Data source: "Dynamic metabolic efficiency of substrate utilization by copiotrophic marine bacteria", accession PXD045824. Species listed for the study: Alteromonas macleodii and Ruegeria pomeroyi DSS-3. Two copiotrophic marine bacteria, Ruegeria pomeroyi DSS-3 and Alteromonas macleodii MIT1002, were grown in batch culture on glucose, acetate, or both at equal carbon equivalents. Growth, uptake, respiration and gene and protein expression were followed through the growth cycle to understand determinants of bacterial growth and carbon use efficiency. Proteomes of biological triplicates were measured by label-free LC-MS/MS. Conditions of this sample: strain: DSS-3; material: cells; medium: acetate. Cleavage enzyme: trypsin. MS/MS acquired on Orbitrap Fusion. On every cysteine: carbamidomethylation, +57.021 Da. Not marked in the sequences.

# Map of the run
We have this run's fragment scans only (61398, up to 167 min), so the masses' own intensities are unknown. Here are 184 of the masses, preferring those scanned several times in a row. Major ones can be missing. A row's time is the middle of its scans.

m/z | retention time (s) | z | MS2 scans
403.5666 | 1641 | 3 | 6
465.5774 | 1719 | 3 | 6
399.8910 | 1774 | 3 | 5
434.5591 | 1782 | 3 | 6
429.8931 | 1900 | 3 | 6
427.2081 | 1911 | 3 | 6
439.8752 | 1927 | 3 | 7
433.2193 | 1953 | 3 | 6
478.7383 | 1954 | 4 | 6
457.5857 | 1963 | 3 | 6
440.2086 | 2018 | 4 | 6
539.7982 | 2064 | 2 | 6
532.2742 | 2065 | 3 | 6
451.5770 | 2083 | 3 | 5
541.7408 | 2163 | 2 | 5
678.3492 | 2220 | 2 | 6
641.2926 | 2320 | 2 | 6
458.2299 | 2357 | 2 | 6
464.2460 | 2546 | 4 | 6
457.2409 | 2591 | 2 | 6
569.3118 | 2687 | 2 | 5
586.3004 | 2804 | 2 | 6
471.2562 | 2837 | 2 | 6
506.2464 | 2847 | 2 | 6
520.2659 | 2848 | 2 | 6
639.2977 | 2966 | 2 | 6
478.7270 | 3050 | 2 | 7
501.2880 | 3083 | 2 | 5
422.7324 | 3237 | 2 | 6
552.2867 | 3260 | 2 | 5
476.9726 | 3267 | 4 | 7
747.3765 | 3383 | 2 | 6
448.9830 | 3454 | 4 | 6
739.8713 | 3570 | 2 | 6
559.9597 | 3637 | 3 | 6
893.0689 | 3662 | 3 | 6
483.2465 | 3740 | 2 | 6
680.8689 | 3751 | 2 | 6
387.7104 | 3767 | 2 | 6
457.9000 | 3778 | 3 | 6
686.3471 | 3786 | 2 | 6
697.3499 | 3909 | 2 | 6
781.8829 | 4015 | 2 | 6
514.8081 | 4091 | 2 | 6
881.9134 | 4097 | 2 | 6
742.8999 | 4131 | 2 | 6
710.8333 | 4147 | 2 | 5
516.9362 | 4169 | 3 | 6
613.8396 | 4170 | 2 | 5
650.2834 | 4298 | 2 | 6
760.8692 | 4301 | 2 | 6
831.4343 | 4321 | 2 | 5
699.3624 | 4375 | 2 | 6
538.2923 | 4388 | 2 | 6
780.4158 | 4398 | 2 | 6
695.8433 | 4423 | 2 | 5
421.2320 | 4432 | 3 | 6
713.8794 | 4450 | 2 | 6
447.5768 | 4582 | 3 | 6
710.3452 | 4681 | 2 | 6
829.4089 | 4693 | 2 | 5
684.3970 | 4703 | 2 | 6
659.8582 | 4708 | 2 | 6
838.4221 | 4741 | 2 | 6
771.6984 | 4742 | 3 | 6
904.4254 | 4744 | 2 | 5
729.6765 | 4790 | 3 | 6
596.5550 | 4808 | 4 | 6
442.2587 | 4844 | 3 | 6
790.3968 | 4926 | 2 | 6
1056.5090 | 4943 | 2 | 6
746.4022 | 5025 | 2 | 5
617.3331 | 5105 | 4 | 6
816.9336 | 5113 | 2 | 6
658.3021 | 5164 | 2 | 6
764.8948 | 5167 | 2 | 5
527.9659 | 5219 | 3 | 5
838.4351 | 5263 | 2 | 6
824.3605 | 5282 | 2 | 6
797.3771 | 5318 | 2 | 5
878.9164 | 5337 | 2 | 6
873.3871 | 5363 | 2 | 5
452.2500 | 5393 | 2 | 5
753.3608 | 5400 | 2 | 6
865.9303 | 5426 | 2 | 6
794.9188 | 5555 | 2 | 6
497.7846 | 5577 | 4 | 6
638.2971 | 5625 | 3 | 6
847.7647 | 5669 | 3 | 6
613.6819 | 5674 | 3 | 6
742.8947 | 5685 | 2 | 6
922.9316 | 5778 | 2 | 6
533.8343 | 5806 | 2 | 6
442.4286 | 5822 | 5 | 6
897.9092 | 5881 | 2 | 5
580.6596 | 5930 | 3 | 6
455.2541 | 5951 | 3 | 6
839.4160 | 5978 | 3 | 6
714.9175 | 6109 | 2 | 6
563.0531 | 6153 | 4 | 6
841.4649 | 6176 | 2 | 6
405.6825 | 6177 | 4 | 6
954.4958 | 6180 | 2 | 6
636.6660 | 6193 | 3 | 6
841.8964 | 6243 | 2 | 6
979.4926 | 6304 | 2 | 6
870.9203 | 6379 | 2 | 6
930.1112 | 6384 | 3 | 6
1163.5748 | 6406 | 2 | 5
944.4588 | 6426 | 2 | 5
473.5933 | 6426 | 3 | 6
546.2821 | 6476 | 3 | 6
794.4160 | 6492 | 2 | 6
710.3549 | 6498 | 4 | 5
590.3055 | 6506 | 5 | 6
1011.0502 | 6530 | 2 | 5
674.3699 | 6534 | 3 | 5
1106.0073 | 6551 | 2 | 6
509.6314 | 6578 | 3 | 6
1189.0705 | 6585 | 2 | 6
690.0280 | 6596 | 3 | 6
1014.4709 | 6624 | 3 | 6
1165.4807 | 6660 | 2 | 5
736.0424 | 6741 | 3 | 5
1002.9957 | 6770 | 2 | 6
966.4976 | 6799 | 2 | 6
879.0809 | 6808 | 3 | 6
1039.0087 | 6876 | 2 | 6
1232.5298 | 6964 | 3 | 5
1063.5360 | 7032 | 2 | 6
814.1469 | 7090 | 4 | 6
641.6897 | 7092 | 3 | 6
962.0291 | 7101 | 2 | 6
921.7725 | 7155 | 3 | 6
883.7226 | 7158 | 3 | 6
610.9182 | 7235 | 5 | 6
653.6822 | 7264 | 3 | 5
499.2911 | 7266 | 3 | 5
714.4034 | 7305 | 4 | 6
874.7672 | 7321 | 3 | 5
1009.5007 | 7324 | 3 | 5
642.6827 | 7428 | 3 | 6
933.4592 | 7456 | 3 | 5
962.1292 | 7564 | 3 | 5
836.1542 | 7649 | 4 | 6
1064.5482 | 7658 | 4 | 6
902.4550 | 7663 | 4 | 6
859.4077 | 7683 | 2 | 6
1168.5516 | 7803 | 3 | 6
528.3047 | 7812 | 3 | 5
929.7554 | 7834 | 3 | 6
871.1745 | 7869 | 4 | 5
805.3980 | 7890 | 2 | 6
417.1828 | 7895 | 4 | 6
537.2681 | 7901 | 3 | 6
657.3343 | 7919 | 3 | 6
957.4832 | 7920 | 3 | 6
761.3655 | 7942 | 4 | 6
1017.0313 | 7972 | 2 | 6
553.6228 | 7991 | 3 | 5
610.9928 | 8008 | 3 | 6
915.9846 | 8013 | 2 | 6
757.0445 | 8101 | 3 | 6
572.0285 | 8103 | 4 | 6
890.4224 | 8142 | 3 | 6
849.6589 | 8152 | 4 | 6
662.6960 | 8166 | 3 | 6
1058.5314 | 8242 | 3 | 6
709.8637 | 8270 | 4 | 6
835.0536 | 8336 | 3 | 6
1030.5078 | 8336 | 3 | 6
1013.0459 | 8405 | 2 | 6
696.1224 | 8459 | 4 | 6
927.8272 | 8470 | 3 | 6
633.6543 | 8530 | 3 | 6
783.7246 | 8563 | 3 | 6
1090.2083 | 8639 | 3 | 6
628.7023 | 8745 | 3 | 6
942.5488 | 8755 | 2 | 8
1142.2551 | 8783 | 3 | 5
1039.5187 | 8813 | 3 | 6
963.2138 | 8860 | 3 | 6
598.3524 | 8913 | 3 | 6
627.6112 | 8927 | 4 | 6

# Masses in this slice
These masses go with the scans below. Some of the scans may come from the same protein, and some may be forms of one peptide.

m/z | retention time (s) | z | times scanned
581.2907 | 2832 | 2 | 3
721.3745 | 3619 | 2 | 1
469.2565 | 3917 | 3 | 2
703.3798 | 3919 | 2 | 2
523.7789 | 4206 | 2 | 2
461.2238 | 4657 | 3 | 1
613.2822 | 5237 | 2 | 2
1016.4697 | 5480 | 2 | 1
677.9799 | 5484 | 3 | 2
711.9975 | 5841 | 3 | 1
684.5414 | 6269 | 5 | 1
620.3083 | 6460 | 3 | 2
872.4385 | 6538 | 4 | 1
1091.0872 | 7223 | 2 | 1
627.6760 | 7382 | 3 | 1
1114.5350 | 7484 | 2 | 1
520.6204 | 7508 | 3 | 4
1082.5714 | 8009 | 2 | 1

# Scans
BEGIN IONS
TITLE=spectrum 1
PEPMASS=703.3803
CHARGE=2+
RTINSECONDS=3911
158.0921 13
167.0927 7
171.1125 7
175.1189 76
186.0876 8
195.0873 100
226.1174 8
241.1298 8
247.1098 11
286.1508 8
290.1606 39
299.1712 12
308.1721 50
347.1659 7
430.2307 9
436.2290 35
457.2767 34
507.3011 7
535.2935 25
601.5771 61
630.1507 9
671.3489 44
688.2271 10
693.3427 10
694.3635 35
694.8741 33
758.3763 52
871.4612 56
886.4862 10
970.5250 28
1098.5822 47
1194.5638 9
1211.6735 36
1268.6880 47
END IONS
Annotation: y(1) at 175.12, y(3) at 347.17, y(6) at 671.35, y(7) at 758.38, y(8) at 871.46, y(9) at 970.53, y(10) at 1098.58, y(11) at 1211.67, y(12) at 1268.69, b(2) at 195.09, b(3) at 308.17, b(4) at 436.23, b(5) at 535.29, y(1)-NH3 at 158.09, b(3)-H2O at 290.16, a(2) at 167.09, a(5) at 507.30, precursor-H2O^2 at 694.36, precursor-NH3^2 at 694.87, internal GI at 171.11, internal PQ at 226.12, internal GIQ at 299.17
Potential peptides:
1) HGIQVLSPQVGDR (confidence 99%)
From: Protein GrpE (grpE, Q5LWF4)

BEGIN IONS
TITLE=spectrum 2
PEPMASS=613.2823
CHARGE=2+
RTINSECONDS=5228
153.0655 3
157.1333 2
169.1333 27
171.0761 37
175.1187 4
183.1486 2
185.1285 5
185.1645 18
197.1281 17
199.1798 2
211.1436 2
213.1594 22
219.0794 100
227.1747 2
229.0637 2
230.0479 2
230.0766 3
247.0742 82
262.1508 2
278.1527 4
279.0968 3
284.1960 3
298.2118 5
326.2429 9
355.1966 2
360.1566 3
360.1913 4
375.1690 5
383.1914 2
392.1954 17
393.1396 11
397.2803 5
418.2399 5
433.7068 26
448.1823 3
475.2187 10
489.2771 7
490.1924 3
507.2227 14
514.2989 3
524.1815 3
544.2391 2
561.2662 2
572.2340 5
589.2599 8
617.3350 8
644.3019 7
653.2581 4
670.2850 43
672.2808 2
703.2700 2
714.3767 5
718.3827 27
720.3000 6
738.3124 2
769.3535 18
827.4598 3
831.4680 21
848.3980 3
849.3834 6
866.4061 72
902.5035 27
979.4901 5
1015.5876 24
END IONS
Annotation: y(2) at 278.15, y(3) at 392.20, y(4) at 507.22, y(5) at 670.29, y(6) at 769.35, y(7) at 866.41, y(7)^2 at 433.71, y(8) at 979.49, b(2) at 247.07, b(3) at 360.16, y(3)-NH3 at 375.17, y(4)-NH3 at 490.19, y(5)-NH3 at 653.26, y(7)-H2O at 848.40, y(7)-NH3 at 849.38, b(2)-H2O at 229.06, a(2) at 219.08, internal PV-CO at 169.13, internal LP-CO at 183.15, internal PV at 197.13, internal LP at 211.14, internal DN at 230.08, internal YD at 279.10, internal PVY at 360.19, internal YDN at 393.14, internal PVYD at 475.22, internal YDNM at 524.18, internal PVYDN at 589.26, internal PVYDNM at 720.30
Potential peptides:
1) DMLPVYDNMK (confidence 99%)
From: Protein GrpE (grpE, Q5LWF4)

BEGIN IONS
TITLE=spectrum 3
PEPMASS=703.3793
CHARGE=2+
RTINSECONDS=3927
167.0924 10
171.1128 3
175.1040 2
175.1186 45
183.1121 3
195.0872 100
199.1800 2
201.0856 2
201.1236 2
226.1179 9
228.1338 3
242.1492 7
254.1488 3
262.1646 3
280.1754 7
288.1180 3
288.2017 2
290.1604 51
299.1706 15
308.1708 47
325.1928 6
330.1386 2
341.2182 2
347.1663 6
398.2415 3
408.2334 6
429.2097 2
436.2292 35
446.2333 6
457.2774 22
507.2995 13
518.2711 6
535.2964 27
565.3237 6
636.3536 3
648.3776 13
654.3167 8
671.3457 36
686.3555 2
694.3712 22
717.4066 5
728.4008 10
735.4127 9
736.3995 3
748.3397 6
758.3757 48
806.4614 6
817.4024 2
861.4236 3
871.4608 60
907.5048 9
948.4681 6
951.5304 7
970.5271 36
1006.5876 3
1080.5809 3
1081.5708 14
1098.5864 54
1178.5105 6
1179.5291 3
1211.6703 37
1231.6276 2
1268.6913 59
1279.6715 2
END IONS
Same precursor as scan 1 and at about the same time. Shared peaks include that scan's y(3), y(6), y(7), y(8), y(9), y(10), y(11) and y(12).
Annotation: y(1) at 175.12, y(3) at 347.17, y(4) at 446.23, y(6) at 671.35, y(7) at 758.38, y(8) at 871.46, y(9) at 970.53, y(10) at 1098.59, y(11) at 1211.67, y(12) at 1268.69, b(2) at 195.09, b(3) at 308.17, b(4) at 436.23, b(5) at 535.30, b(6) at 648.38, b(7) at 735.41, y(3)-NH3 at 330.14, y(4)-NH3 at 429.21, y(6)-NH3 at 654.32, y(10)-H2O at 1080.58, b(3)-H2O at 290.16, b(5)-NH3 at 518.27, b(7)-H2O at 717.41, a(2) at 167.09, a(3) at 280.18, a(4) at 408.23, a(5) at 507.30, precursor-H2O^2 at 694.37, internal GI at 171.11, internal LS-H2O at 183.11, internal LS at 201.12, internal PQ at 226.12, internal QV at 228.13, internal IQ at 242.15, internal GIQ at 299.17, internal IQV at 341.22, internal GIQV at 398.24
Potential peptides:
1) HGIQVLSPQVGDR (confidence 99%)
From: Protein GrpE (grpE, Q5LWF4)

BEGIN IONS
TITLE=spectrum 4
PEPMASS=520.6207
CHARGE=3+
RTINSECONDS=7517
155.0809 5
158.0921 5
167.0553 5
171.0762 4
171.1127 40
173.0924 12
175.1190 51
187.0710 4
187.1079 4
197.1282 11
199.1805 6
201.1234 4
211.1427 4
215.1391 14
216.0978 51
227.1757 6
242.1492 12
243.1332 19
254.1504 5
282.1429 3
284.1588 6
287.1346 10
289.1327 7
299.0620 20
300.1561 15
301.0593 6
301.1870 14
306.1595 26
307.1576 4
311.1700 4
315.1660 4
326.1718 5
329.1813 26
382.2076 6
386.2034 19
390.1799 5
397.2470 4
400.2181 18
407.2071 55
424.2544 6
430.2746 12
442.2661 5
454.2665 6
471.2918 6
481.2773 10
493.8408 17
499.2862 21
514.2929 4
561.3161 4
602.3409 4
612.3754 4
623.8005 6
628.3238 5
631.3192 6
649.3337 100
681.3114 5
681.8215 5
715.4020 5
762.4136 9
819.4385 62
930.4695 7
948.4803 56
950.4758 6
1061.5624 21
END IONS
Annotation: y(1) at 175.12, y(2) at 306.16, y(3) at 407.21, y(5) at 649.33, y(6) at 762.41, y(7) at 819.44, y(8) at 948.48, y(9) at 1061.56, b(2) at 171.11, b(4) at 315.17, b(5) at 386.20, b(6) at 499.29, b(7) at 612.38, y(1)-NH3 at 158.09, y(2)-NH3 at 289.13, y(3)-NH3 at 390.18, y(5)-H2O at 631.32, y(8)-H2O at 930.47, b(6)-H2O at 481.28, a(6) at 471.29, internal EG at 187.07, internal VS at 187.11, internal LT-H2O at 197.13, internal LI-CO at 199.18, internal LT at 215.14, internal SGA at 216.10, internal LI at 227.18, internal GAL at 242.15, internal IE at 243.13, internal IEG-H2O at 282.14, internal IEG at 300.16, internal SGAL at 329.18
Potential peptides:
1) AVSGALIEGIELTMR (confidence 99%)
From: Protein GrpE (grpE, Q5LWF4)

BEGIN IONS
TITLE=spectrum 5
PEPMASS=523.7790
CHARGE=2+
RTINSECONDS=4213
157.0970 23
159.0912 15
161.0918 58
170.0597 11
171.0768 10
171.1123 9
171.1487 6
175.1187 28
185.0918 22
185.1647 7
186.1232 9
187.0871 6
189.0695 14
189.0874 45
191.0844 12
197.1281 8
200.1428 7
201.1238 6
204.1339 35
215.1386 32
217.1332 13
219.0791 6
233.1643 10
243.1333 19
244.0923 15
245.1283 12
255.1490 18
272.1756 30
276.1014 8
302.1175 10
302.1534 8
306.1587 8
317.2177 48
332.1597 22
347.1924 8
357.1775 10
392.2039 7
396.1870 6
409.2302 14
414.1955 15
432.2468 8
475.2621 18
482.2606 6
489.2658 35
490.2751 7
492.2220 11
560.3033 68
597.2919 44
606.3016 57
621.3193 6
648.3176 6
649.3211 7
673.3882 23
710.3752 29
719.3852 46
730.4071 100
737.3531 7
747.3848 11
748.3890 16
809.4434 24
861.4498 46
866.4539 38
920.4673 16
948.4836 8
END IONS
Annotation: y(3) at 347.19, y(6) at 648.32, y(7) at 747.38, a(2) at 272.18, imm(W) at 159.09
Potential peptides:
1) WIVTAEAEK (confidence 90%)
From: Histidine phosphotransferase ChpT C-terminal domain-containing protein (SPO1983, Q5LRY7)

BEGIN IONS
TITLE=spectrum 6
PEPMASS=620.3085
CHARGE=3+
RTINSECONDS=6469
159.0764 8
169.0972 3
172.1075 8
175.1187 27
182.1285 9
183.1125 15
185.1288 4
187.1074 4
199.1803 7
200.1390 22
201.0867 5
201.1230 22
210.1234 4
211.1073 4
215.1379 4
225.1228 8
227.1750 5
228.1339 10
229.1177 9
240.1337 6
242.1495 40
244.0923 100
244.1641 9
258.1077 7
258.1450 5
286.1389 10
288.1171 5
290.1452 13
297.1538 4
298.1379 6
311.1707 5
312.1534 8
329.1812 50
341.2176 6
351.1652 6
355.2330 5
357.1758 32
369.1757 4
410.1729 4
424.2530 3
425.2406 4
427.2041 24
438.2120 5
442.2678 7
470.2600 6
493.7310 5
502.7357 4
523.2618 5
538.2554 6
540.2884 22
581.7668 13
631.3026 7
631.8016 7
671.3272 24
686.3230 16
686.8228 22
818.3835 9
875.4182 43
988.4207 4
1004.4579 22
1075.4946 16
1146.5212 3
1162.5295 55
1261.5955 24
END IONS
Annotation: y(1) at 175.12, y(2) at 290.15, y(3) at 427.20, y(4) at 540.29, y(5) at 671.33, y(7) at 875.42, y(7)^2 at 438.21, y(8) at 1004.46, y(8)^2 at 502.74, y(9) at 1075.49, y(9)^2 at 538.26, y(10) at 1162.53, y(10)^2 at 581.77, y(11) at 1261.60, y(11)^2 at 631.30, b(3) at 244.09, b(4) at 357.18, b(5) at 470.26, y(3)-NH3 at 410.17, y(4)-NH3 at 523.26, y(8)-H2O^2 at 493.73, y(12)-H2O^2 at 686.32, y(12)-NH3^2 at 686.82, a(4) at 329.18, a(5) at 442.27, internal SA at 159.08, internal VS-H2O at 169.10, internal VS at 187.11, internal II-CO at 199.18, internal QV-CO at 200.14, internal AE at 201.09, internal DI-CO at 201.12, internal II at 227.18, internal QV at 228.13, internal DI at 229.12, internal VSA-H2O at 240.13, internal IQ at 242.15, internal AEG at 258.11, internal VSA at 258.15, internal GDI at 286.14, internal SAE at 288.12, internal IQV at 341.22, internal IIQ at 355.23, y(11)^2 iso1 at 631.80
Potential peptides:
1) AGDIIQVSAEGFMLHDR (confidence 99%)
From: Protein GrpE (grpE, Q5LWF4)

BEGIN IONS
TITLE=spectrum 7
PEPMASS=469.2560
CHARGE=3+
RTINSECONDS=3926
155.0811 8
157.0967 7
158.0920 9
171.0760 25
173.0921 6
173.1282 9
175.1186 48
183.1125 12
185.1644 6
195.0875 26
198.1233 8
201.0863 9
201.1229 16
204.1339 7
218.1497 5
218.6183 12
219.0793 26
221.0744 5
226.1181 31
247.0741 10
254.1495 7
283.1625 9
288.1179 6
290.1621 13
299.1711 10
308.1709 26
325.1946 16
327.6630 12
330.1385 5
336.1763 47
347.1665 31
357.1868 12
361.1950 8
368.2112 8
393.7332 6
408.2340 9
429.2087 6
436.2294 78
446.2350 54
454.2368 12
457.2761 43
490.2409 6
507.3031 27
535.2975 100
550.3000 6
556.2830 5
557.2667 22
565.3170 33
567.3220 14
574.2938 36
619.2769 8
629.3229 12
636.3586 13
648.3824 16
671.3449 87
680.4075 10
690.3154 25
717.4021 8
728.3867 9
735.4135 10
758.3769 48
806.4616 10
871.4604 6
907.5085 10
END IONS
Same neutral mass as scan 1, in a different charge state and at about the same time. The peaks in common include that scan's b(3), b(4), b(5), y(1), y(3), y(6), y(7) and y(8).
Annotation: y(1) at 175.12, y(3) at 347.17, y(4) at 446.24, y(5) at 574.29, y(6) at 671.34, y(6)^2 at 336.18, y(7) at 758.38, y(8) at 871.46, b(2) at 195.09, b(3) at 308.17, b(4) at 436.23, b(4)^2 at 218.62, b(5) at 535.30, b(6) at 648.38, b(7) at 735.41, b(7)^2 at 368.21, y(1)-NH3 at 158.09, y(3)-NH3 at 330.14, y(4)-NH3 at 429.21, y(5)-H2O at 556.28, y(5)-NH3 at 557.27, y(6)-NH3^2 at 327.66, b(3)-H2O at 290.16, b(7)-H2O at 717.40, b(11)-NH3^2 at 550.30, a(4) at 408.23, a(5) at 507.30, internal VG at 157.10, internal LS-CO at 173.13, internal LS-H2O at 183.11, internal PQ-CO at 198.12, internal LS at 201.12, internal PQ at 226.12, internal GIQ at 299.17
Potential peptides:
1) HGIQVLSPQVGDR (confidence 99%)
From: Protein GrpE (grpE, Q5LWF4)

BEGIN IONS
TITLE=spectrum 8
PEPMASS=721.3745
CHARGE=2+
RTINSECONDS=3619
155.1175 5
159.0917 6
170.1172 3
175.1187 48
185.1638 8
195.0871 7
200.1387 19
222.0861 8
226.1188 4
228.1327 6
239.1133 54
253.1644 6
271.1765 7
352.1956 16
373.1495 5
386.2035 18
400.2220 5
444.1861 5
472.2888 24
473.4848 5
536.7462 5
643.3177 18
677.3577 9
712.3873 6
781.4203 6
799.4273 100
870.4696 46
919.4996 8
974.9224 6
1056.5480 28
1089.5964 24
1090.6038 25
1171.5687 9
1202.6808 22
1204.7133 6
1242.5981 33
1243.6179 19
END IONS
Annotation: y(1) at 175.12, y(4) at 472.29, y(7) at 799.43, y(7)^2 at 400.22, y(8) at 870.47, y(9) at 1056.55, y(10) at 1171.57, y(11) at 1242.60, b(2) at 200.14, b(3) at 271.18, b(4) at 386.20, b(6) at 643.32, y(7)-H2O at 781.42, b(3)-H2O at 253.16, internal ADW at 373.15, internal ADWA at 444.19, imm(W) at 159.09
Potential peptides:
1) AKADWAPTEPVTR (confidence 99%)
From: Histidine phosphotransferase ChpT C-terminal domain-containing protein (SPO1983, Q5LRY7)
Probably co-isolated: THLGLNKPIYER, charge 2, m/z 720.90; its peaks: b(2) at 239.11, b(3) at 352.20, y(5) at 677.36, y(7) at 919.50, y(10) at 1202.68

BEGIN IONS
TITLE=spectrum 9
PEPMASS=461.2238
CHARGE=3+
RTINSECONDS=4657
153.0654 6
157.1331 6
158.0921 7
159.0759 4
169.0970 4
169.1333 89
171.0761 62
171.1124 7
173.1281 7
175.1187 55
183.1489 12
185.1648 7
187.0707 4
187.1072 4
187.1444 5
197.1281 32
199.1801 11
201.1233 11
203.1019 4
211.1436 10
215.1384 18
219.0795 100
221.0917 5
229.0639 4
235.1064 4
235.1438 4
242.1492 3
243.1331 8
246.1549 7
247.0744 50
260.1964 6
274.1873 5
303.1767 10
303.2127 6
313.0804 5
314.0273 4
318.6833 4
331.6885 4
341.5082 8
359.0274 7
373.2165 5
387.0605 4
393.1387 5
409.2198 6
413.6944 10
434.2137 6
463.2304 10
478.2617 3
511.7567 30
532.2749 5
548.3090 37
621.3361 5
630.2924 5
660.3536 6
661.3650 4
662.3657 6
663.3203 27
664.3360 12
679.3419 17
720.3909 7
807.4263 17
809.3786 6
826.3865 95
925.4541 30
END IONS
Compared with scan 2, this peptide measures about 156.10 Da heavier. Shared peaks include that scan's b(2). Moved by the same mass, divided by the ion's charge: scan 2's y(4) to 663.32 (y(5) here), y(5) to 826.39 (y(6) here), y(6) to 925.45 (y(7) here), y(7)^2 to 511.76 (y(8)^2 here).
Annotation: y(1) at 175.12, y(2) at 303.21, y(5) at 663.32, y(6) at 826.39, y(6)^2 at 413.69, y(7) at 925.45, y(7)^2 at 463.23, y(8)^2 at 511.76, y(8)^3 at 341.51, b(2) at 247.07, y(1)-NH3 at 158.09, b(2)-H2O at 229.06, a(2) at 219.08, internal PV-CO at 169.13, internal LP-CO at 183.15, internal PV at 197.13, internal LP at 211.14, internal YDN at 393.14
Potential peptides:
1) DMLPVYDNMKR (confidence 99%)
From: Protein GrpE (grpE, Q5LWF4)

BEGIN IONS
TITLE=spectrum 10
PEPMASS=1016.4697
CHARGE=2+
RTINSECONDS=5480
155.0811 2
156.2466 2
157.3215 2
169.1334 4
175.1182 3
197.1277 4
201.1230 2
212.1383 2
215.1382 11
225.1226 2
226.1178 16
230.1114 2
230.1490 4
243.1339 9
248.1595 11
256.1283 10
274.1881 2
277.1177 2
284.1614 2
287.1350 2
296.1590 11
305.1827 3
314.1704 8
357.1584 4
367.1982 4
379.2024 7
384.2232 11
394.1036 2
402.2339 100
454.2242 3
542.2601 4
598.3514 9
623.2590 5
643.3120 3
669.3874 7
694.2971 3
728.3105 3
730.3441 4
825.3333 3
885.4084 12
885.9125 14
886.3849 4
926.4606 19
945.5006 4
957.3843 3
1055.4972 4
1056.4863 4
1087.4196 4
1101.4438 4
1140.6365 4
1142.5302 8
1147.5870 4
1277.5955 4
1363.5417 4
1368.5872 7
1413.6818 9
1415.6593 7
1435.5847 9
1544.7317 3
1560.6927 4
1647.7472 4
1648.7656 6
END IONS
Annotation: y(2) at 248.16, y(3) at 305.18, y(4) at 402.23, y(6) at 598.35, y(7) at 669.39, y(9) at 945.50, y(11) at 1147.59, y(13) at 1413.68, y(14) at 1544.73, y(16)^2 at 885.41, b(9) at 1087.42, b(11) at 1363.54, y(2)-H2O at 230.15, y(4)-H2O at 384.22, internal PG at 155.08, internal PV-CO at 169.13, internal PV at 197.13, internal PQ at 226.12, internal PGT at 256.13, internal FE at 277.12, internal PQM at 357.16, internal PQMHE at 623.26, internal PQMHEA at 694.30, y(16)^2 iso1 at 885.91
Potential peptides:
1) FDPQMHEAMFEAPVPGTK (confidence 99%)
From: Protein GrpE (grpE, Q5LWF4)

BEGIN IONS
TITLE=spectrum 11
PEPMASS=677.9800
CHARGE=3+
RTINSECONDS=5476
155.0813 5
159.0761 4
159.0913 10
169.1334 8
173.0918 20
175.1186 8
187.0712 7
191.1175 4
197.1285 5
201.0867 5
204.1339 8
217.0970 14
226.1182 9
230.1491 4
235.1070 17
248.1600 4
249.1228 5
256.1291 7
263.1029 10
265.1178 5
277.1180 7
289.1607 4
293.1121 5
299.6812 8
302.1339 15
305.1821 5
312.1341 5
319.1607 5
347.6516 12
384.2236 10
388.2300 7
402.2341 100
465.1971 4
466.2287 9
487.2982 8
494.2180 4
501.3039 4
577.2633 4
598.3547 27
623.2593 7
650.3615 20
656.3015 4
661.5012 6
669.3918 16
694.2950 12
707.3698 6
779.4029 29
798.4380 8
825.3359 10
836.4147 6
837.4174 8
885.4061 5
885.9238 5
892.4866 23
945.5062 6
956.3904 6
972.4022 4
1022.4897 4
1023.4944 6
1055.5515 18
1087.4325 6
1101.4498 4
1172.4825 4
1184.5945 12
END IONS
Same neutral mass as scan 10, at another charge and at about the same time. Recurring here: scan 10's b(9), y(2), y(3), y(4), y(6), y(7) and y(9).
Annotation: y(2) at 248.16, y(3) at 305.18, y(4) at 402.23, y(5) at 501.30, y(6) at 598.35, y(6)^2 at 299.68, y(7) at 669.39, y(8) at 798.44, y(9) at 945.51, b(2) at 263.10, b(8) at 956.39, b(9) at 1087.43, y(2)-H2O at 230.15, y(4)-H2O at 384.22, a(2) at 235.11, internal PGT at 256.13, internal PQMH at 494.22, internal PQMHE at 623.26, internal PQMHEA at 694.30
Potential peptides:
1) FDPQMHEAMFEAPVPGTK (confidence 99%)
From: Protein GrpE (grpE, Q5LWF4)
Probably co-isolated: ADGSWELQFDGK, charge 2, m/z 676.81; its peaks: b(2) at 187.07, y(2) at 204.13, y(3) at 319.16, y(4) at 466.23, y(6) at 707.37, y(7) at 836.41, y(8) at 1022.49

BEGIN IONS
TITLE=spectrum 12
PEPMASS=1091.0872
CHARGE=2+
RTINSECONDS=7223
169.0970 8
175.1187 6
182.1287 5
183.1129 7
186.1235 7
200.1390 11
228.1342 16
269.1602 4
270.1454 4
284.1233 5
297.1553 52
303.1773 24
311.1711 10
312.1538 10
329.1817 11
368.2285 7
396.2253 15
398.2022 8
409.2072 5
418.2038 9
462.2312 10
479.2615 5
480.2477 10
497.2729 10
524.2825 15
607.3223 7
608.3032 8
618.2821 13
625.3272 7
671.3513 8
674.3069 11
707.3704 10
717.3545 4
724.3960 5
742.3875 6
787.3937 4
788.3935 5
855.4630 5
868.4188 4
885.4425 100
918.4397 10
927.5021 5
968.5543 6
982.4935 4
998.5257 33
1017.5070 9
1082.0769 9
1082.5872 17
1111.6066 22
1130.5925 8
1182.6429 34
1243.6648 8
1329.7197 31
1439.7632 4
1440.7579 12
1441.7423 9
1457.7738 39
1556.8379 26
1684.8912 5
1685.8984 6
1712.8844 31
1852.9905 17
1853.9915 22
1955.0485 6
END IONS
Annotation: y(1) at 175.12, y(3) at 303.18, y(4) at 418.20, y(6) at 618.28, y(7) at 717.35, y(8) at 788.39, y(9) at 885.44, y(10) at 998.53, y(11) at 1111.61, y(12) at 1182.64, y(13) at 1329.72, y(14) at 1457.77, y(15) at 1556.84, y(16) at 1684.89, y(18) at 1852.99, b(2) at 228.13, b(3) at 329.18, b(5) at 497.27, b(6) at 625.33, b(7) at 724.40, y(9)-NH3 at 868.42, y(14)-H2O at 1439.76, y(14)-NH3 at 1440.76, b(3)-H2O at 311.17, b(3)-NH3 at 312.15, b(4)-NH3 at 409.21, b(5)-H2O at 479.26, b(5)-NH3 at 480.25, b(6)-H2O at 607.32, b(6)-NH3 at 608.30, b(7)-NH3 at 707.37, b(9)-NH3 at 982.49, a(2) at 200.14, precursor-H2O^2 at 1082.08, precursor-NH3^2 at 1082.59, internal PA at 169.10, internal TPA at 270.15, internal PAQ at 297.16, internal PAQV at 396.23, internal TPAQ at 398.20, internal PAQVQ at 524.28, internal PAQVQF at 671.35, y(16) iso1 at 1685.90, y(18) iso1 at 1853.99
Potential peptides:
1) QVTPAQVQFALLPAVAEDAGR (confidence 99%)
From: Histidine phosphotransferase ChpT C-terminal domain-containing protein (SPO1983, Q5LRY7)

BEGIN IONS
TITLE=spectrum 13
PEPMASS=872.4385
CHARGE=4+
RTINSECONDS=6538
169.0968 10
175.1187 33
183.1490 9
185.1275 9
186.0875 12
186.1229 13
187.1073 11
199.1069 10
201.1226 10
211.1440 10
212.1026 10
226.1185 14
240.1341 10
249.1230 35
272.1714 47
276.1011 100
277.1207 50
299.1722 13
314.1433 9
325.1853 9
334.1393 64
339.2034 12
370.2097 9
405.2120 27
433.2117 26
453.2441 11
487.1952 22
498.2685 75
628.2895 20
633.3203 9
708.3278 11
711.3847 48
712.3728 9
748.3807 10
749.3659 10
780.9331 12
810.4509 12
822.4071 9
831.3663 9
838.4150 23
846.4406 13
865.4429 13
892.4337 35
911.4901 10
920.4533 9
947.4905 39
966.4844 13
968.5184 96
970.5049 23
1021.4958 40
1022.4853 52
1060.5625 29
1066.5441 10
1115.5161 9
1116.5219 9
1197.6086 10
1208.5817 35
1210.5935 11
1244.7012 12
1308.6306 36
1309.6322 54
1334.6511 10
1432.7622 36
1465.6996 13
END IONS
Annotation: none
Potential peptides: unassigned

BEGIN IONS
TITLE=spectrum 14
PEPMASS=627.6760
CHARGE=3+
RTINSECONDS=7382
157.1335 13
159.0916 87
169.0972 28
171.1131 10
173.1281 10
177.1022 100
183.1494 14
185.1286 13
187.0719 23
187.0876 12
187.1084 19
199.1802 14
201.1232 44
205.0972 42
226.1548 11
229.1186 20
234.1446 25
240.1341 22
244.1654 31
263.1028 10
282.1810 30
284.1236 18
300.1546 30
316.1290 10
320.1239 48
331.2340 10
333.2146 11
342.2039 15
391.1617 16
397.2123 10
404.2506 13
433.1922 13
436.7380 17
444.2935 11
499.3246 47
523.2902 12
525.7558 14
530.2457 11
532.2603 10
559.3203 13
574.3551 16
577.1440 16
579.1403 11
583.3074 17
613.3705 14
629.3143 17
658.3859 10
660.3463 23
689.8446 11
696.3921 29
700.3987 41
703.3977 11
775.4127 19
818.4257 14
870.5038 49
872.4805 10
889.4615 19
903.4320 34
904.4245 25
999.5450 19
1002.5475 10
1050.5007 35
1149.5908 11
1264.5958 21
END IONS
Annotation: y(3) at 331.23, y(5) at 499.32, y(6) at 613.37, y(7) at 700.40, y(9) at 870.50, y(10) at 999.55, b(2) at 201.12, b(6) at 583.31, b(7) at 696.39, b(3)-H2O at 282.18, b(4)-H2O at 397.21, a(2) at 173.13, internal PAA at 240.13, internal DPA at 284.12, internal EGL at 300.15, imm(W) at 159.09
Potential peptides:
1) LSVDPALWEGLSNPAALK (confidence 99%)
From: Histidine phosphotransferase ChpT C-terminal domain-containing protein (SPO1983, Q5LRY7)
Probably co-isolated: GFDALIDVFGADHGGYVK, charge 3, m/z 627.64; its peaks: b(2) at 205.10, b(3) at 320.12, b(4) at 391.16, y(5) at 523.29, y(6) at 660.35, y(9) at 903.43, y(10) at 1050.50, y(12) at 1264.60

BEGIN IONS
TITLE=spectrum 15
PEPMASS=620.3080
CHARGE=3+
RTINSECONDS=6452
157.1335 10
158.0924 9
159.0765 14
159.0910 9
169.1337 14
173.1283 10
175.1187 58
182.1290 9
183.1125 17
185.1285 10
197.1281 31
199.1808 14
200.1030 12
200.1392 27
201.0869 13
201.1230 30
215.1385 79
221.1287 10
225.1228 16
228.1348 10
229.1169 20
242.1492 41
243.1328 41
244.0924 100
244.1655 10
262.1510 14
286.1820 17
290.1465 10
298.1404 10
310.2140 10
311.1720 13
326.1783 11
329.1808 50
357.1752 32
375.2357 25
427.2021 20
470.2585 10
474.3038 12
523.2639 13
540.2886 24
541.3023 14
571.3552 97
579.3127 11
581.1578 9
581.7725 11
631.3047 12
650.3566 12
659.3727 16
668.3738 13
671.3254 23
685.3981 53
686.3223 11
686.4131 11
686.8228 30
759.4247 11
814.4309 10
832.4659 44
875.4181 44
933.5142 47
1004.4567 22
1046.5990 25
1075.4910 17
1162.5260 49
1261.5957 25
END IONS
The same precursor as scan 6 and at about the same time. Recurring here: scan 6's y(5), y(7), y(8), y(9), y(10), y(10)^2, y(11) and y(11)^2.
Annotation: y(1) at 175.12, y(2) at 290.15, y(3) at 427.20, y(4) at 540.29, y(5) at 671.33, y(7) at 875.42, y(8) at 1004.46, y(9) at 1075.49, y(10) at 1162.53, y(10)^2 at 581.77, y(11) at 1261.60, y(11)^2 at 631.30, b(3) at 244.09, b(4) at 357.18, b(5) at 470.26, y(1)-NH3 at 158.09, y(4)-NH3 at 523.26, y(12)-H2O^2 at 686.32, y(12)-NH3^2 at 686.82, a(4) at 329.18
Potential peptides:
1) AGDIIQVSAEGFMLHDR (confidence 99%)
From: Protein GrpE (grpE, Q5LWF4)
Probably co-isolated: EIIGTTAQLTFNPVISR, charge 3, m/z 620.68; its peaks: b(2) at 243.13, y(2) at 262.15, y(3) at 375.24, y(4) at 474.30, y(5) at 571.36, y(6) at 685.40, b(8) at 814.43, y(7) at 832.47, y(8) at 933.51, y(9) at 1046.60

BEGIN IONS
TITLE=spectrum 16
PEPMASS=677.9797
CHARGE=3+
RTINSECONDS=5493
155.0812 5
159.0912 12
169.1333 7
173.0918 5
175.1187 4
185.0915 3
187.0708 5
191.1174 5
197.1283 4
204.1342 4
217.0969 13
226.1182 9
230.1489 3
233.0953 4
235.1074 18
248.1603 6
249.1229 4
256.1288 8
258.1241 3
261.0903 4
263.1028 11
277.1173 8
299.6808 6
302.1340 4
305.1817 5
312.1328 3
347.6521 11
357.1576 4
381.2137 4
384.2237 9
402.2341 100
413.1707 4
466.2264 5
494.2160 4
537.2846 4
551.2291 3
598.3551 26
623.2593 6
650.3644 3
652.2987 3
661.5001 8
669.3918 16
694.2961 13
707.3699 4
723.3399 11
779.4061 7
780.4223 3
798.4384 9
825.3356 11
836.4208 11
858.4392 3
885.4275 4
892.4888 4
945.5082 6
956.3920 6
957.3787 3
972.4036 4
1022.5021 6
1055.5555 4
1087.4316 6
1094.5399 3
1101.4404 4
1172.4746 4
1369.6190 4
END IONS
Same precursor as scan 11 and at about the same time. Recurring here: that scan's y(2), y(3), y(4), y(6), y(6)^2, y(7), y(8) and y(9).
Annotation: y(2) at 248.16, y(3) at 305.18, y(4) at 402.23, y(6) at 598.36, y(6)^2 at 299.68, y(7) at 669.39, y(8) at 798.44, y(9) at 945.51, y(16)^2 at 885.43, b(2) at 263.10, b(8) at 956.39, b(9) at 1087.43, y(2)-H2O at 230.15, y(4)-H2O at 384.22, y(8)-H2O at 780.42, a(2) at 235.11, internal PG at 155.08, internal PV-CO at 169.13, internal PV at 197.13, internal PQ at 226.12, internal FE-CO at 249.12, internal PGT at 256.13, internal FE at 277.12, internal PQM at 357.16, internal PQMH at 494.22, internal PQMHE at 623.26, internal PQMHEA at 694.30
Potential peptides:
1) FDPQMHEAMFEAPVPGTK (confidence 99%)
From: Protein GrpE (grpE, Q5LWF4)

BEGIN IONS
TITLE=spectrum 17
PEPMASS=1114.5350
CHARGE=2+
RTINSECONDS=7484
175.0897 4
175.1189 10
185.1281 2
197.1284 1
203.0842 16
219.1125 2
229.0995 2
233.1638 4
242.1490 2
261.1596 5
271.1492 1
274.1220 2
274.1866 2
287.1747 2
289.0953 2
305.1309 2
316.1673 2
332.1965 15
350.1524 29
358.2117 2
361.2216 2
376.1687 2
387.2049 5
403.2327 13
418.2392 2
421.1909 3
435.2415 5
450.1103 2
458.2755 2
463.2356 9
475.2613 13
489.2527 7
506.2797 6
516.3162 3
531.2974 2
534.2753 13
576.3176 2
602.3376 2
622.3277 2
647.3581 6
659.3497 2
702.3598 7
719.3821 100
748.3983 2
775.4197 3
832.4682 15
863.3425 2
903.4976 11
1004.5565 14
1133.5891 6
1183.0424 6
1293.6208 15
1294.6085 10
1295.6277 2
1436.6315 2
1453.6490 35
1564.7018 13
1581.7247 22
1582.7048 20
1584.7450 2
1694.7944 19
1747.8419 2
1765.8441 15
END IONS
Annotation: y(1) at 175.12, y(2) at 274.19, y(3) at 361.22, y(4) at 418.24, y(5) at 475.26, y(6) at 622.33, y(7) at 719.38, y(8) at 832.47, y(9) at 903.50, y(10) at 1004.56, y(11) at 1133.59, y(12) at 1293.62, y(13) at 1453.65, y(14) at 1581.72, y(15) at 1694.79, y(16) at 1765.84, b(2) at 203.08, b(3) at 350.15, b(4) at 463.24, b(5) at 534.28, b(6) at 647.36, b(7) at 775.42, y(7)-NH3 at 702.36, y(13)-NH3 at 1436.63, y(14)-NH3 at 1564.70, y(16)-H2O at 1747.84, a(2) at 175.09, a(4) at 435.24, a(5) at 506.28, internal LA at 185.13, internal AF at 219.11, internal FL-CO at 233.16, internal LQ at 242.15, internal FL at 261.16, internal QC at 289.10, internal AFL at 332.20, internal LPF at 358.21, internal AFLA at 403.23, internal CCE at 450.11
Potential peptides:
1) MAFLALQCCETALPFGGSVR (confidence 99%)
From: Histidine phosphotransferase ChpT C-terminal domain-containing protein (SPO1983, Q5LRY7)

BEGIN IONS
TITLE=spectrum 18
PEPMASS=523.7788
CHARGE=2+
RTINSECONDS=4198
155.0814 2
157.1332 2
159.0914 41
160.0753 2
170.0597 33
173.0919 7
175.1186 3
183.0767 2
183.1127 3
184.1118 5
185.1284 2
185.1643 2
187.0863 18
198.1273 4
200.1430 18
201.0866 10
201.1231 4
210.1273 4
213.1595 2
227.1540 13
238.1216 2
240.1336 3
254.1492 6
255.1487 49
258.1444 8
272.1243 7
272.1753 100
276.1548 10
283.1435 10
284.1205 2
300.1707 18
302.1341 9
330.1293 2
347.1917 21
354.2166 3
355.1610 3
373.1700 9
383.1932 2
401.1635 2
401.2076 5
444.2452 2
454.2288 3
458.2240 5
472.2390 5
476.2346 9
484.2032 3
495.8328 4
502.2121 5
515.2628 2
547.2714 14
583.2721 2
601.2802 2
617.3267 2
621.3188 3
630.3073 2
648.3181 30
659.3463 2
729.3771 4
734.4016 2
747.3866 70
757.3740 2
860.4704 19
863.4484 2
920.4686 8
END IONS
The same precursor as scan 5 and at about the same time. Shared peaks include scan 5's y(3), y(6) and y(7).
Annotation: y(2) at 276.15, y(3) at 347.19, y(4) at 476.23, y(5) at 547.27, y(6) at 648.32, y(7) at 747.39, y(8) at 860.47, b(2) at 300.17, y(2)-H2O at 258.14, y(4)-H2O at 458.22, y(6)-H2O at 630.31, y(7)-H2O at 729.38, a(2) at 272.18, precursor-NH3^2 at 515.26, internal TA-H2O at 155.08, internal TA at 173.09, internal AE-H2O at 183.08, internal VT-H2O at 183.11, internal IV-CO at 185.16, internal AE at 201.09, internal VT at 201.12, internal IV at 213.16, internal AEA at 272.12, internal TAE at 302.13, internal EAE at 330.13, internal TAEA at 373.17, internal AEAE at 401.16, imm(W) at 159.09
Potential peptides:
1) WIVTAEAEK (confidence 99%)
From: Histidine phosphotransferase ChpT C-terminal domain-containing protein (SPO1983, Q5LRY7)

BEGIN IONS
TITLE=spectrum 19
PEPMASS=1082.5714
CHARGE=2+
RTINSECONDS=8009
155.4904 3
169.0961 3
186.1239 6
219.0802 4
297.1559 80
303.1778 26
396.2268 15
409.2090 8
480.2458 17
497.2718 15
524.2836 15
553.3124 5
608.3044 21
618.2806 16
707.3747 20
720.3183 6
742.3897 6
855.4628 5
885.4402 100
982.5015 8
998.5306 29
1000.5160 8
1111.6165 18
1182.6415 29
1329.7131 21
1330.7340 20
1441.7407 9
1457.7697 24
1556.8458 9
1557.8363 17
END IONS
Relative to scan 12, the neutral mass is about 17.03 Da lighter. Recurring here: that scan's y(6), y(9), y(10), y(11), y(12), y(13), y(14) and y(15). Moved by the same mass: scan 12's b(5) to 480.25, b(6) to 608.30, b(7) to 707.37.
Annotation: y(3) at 303.18, y(6) at 618.28, y(9) at 885.44, y(10) at 998.53, y(11) at 1111.62, y(12) at 1182.64, y(13) at 1329.71, y(14) at 1457.77, y(15) at 1556.85, b(4) at 409.21, b(5) at 480.25, b(6) at 608.30, b(7) at 707.37, b(9) at 982.50, internal PA at 169.10, internal PAQ at 297.16, internal PAQV at 396.23, internal PAQVQ at 524.28, y(15) iso1 at 1557.84
Potential peptides:
1) (-17.03)-QVTPAQVQFALLPAVAEDAGR (confidence 99%)
From: Histidine phosphotransferase ChpT C-terminal domain-containing protein (SPO1983, Q5LRY7)

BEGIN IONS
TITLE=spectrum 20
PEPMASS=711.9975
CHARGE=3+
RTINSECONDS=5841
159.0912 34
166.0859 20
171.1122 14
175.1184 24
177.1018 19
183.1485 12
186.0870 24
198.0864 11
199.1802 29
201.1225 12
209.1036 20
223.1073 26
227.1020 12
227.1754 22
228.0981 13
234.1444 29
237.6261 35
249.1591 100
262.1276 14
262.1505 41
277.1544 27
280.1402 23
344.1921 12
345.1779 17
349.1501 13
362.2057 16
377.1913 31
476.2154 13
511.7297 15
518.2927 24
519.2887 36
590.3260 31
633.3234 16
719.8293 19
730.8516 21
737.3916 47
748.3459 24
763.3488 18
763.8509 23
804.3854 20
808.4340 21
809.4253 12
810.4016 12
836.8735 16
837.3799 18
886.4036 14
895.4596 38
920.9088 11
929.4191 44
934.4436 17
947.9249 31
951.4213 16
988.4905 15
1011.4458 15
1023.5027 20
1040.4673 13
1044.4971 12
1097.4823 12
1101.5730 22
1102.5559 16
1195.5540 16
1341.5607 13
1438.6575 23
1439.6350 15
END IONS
Annotation: none
Potential peptides: unidentified
Part of the spectrum fits: VPDSPPMSASAAQSAFASVSAR, charge 3, m/z 712.01; its peaks: y(1) at 175.12, y(5) at 519.29, y(6) at 590.33, y(7) at 737.39, y(8) at 808.43, y(9) at 895.46, b(11) at 1040.47

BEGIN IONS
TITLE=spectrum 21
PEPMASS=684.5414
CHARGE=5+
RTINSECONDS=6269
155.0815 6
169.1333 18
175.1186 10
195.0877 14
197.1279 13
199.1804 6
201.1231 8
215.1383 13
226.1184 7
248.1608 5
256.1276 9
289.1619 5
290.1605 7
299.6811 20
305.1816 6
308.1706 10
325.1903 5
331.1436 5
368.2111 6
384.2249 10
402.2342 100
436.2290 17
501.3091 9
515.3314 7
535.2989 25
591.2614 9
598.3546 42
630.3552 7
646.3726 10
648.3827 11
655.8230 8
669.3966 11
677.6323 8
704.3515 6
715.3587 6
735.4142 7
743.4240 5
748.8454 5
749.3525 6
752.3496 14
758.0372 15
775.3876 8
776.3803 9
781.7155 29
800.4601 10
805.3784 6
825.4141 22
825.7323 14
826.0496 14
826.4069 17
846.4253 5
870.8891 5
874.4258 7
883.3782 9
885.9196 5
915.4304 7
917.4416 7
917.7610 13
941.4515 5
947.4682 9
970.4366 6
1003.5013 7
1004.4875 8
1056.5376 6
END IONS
Relative to scan 10, this peptide measures about 1386.75 Da heavier. The peaks in common include that scan's y(2), y(3), y(4), y(6) and y(7).
Annotation: y(2) at 248.16, y(3) at 305.18, y(4) at 402.23, y(5) at 501.31, y(6) at 598.35, y(6)^2 at 299.68, y(7) at 669.40, b(2) at 195.09, b(3) at 308.17, b(4) at 436.23, b(5) at 535.30, b(6) at 648.38, b(7) at 735.41, b(7)^2 at 368.21, b(15)^2 at 825.41, b(18)^2 at 1003.50, b(20)^3 at 758.04, b(21)^3 at 781.72, b(23)^3 at 874.43, b(24)^3 at 917.44, y(4)-H2O at 384.22, b(3)-H2O at 290.16, internal PG at 155.08, internal PV-CO at 169.13, internal PV at 197.13, internal LS at 201.12, internal PQ at 226.12, internal PGT at 256.13
Potential peptides:
1) HGIQVLSPQVGDRFDPQMHEAMFEAPVPGTK (confidence 99%)
From: Protein GrpE (grpE, Q5LWF4)

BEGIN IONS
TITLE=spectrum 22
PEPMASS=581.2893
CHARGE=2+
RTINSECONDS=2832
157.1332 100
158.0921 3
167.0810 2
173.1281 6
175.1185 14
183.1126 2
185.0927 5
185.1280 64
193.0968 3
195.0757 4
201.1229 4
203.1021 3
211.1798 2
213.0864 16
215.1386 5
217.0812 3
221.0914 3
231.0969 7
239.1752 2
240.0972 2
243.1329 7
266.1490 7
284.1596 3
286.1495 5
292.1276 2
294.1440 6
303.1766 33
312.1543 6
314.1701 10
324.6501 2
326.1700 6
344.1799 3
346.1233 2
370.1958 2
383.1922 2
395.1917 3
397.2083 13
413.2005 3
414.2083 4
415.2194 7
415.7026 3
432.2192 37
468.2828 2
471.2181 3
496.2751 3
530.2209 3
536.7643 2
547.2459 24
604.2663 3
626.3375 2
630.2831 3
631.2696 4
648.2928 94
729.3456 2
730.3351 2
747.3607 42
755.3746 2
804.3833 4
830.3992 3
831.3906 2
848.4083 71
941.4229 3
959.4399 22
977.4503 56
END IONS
Annotation: y(1) at 175.12, y(2) at 303.18, y(3) at 432.22, y(4) at 547.25, y(5) at 648.29, y(5)^2 at 324.65, y(6) at 747.36, y(7) at 848.41, y(8) at 977.45, b(2) at 185.13, b(3) at 314.17, b(4) at 415.22, y(1)-NH3 at 158.09, y(2)-NH3 at 286.15, y(3)-H2O at 414.21, y(4)-NH3 at 530.22, y(5)-H2O at 630.28, y(5)-NH3 at 631.27, y(6)-H2O at 729.35, y(6)-NH3 at 730.34, y(7)-H2O at 830.40, y(7)-H2O^2 at 415.70, y(8)-H2O at 959.44, y(9)-H2O^2 at 536.76, b(4)-H2O at 397.21, b(5)-H2O at 496.28, a(2) at 157.13, internal TV-CO at 173.13, internal TV-H2O at 183.11, internal TV at 201.12, internal ET-CO at 203.10, internal ET-H2O at 213.09, internal LE-CO at 215.14, internal TD at 217.08, internal ET at 231.10, internal LE at 243.13, internal LET-H2O at 326.17, internal LET at 344.18, internal TDE at 346.12
Potential peptides:
1) ALETVTDEQR (confidence 99%)
From: Protein GrpE (grpE, Q5LWF4)

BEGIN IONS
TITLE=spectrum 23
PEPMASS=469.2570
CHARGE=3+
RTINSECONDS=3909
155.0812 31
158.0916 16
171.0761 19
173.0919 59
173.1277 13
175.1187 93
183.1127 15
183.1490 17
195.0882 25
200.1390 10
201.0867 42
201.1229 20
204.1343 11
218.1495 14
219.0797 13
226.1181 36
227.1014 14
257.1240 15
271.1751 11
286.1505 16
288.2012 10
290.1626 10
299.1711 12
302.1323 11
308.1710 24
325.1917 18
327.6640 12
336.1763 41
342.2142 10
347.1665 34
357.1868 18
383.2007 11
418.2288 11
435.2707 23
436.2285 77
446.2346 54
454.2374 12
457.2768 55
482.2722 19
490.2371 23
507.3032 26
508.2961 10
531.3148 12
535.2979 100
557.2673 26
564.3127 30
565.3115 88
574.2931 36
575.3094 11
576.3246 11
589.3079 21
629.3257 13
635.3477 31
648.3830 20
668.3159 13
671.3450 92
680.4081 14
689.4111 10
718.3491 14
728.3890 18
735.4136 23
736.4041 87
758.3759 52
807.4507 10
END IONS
The same precursor as scan 7 and at about the same time. The peaks in common include that scan's b(7), y(1), y(3), y(4), y(5), y(6), y(6)^2 and y(7).
Annotation: y(1) at 175.12, y(3) at 347.17, y(4) at 446.23, y(5) at 574.29, y(6) at 671.35, y(6)^2 at 336.18, y(7) at 758.38, b(2) at 195.09, b(3) at 308.17, b(4) at 436.23, b(5) at 535.30, b(6) at 648.38, b(7) at 735.41, y(1)-NH3 at 158.09, y(5)-NH3 at 557.27, y(6)-NH3^2 at 327.66, b(3)-H2O at 290.16, a(5) at 507.30, internal LS-CO at 173.13, internal LS-H2O at 183.11, internal LS at 201.12, internal PQ at 226.12, internal GIQ at 299.17
Potential peptides:
1) HGIQVLSPQVGDR (confidence 99%)
From: Protein GrpE (grpE, Q5LWF4)

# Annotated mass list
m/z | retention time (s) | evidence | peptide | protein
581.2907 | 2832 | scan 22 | ALETVTDEQR | grpE
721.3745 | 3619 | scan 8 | AKADWAPTEPVTR | Histidine phosphotransferase ChpT C-terminal domain-containing protein (Q5LRY7)
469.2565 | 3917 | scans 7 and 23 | HGIQVLSPQVGDR | grpE
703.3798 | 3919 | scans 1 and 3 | HGIQVLSPQVGDR | grpE
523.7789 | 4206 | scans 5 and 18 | WIVTAEAEK | Histidine phosphotransferase ChpT C-terminal domain-containing protein (Q5LRY7)
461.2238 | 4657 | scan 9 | DMLPVYDNMKR | grpE
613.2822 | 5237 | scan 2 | DMLPVYDNMK | grpE
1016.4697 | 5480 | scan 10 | FDPQMHEAMFEAPVPGTK | grpE
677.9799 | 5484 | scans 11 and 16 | FDPQMHEAMFEAPVPGTK | grpE
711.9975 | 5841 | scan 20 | unassigned | -
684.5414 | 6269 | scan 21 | HGIQVLSPQVGDRFDPQMHEAMFEAPVPGTK | grpE
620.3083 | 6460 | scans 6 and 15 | AGDIIQVSAEGFMLHDR | grpE
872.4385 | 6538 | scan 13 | unassigned | -
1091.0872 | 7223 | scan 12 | QVTPAQVQFALLPAVAEDAGR | Histidine phosphotransferase ChpT C-terminal domain-containing protein (Q5LRY7)
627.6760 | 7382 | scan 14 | LSVDPALWEGLSNPAALK | Histidine phosphotransferase ChpT C-terminal domain-containing protein (Q5LRY7)
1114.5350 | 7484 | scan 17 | MAFLALQCCETALPFGGSVR | Histidine phosphotransferase ChpT C-terminal domain-containing protein (Q5LRY7)
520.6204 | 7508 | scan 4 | AVSGALIEGIELTMR | grpE
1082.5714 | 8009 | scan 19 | (-17.03)-QVTPAQVQFALLPAVAEDAGR | Histidine phosphotransferase ChpT C-terminal domain-containing protein (Q5LRY7)

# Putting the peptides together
- Scans 1, 2, 3, 4, 6, 7, 9, 10, 11, 15, 16, 21, 22 and 23: 8 peptides of Protein GrpE (grpE, Q5LWF4). These scans cover residues 81-116 and 125-172 of its 187 residues.
- Scans 5, 8, 12, 14, 17, 18 and 19: 5 peptides of Histidine phosphotransferase ChpT C-terminal domain-containing protein (SPO1983, Q5LRY7). These scans cover residues 92-104, 109-128 and 136-183 of its 198 residues.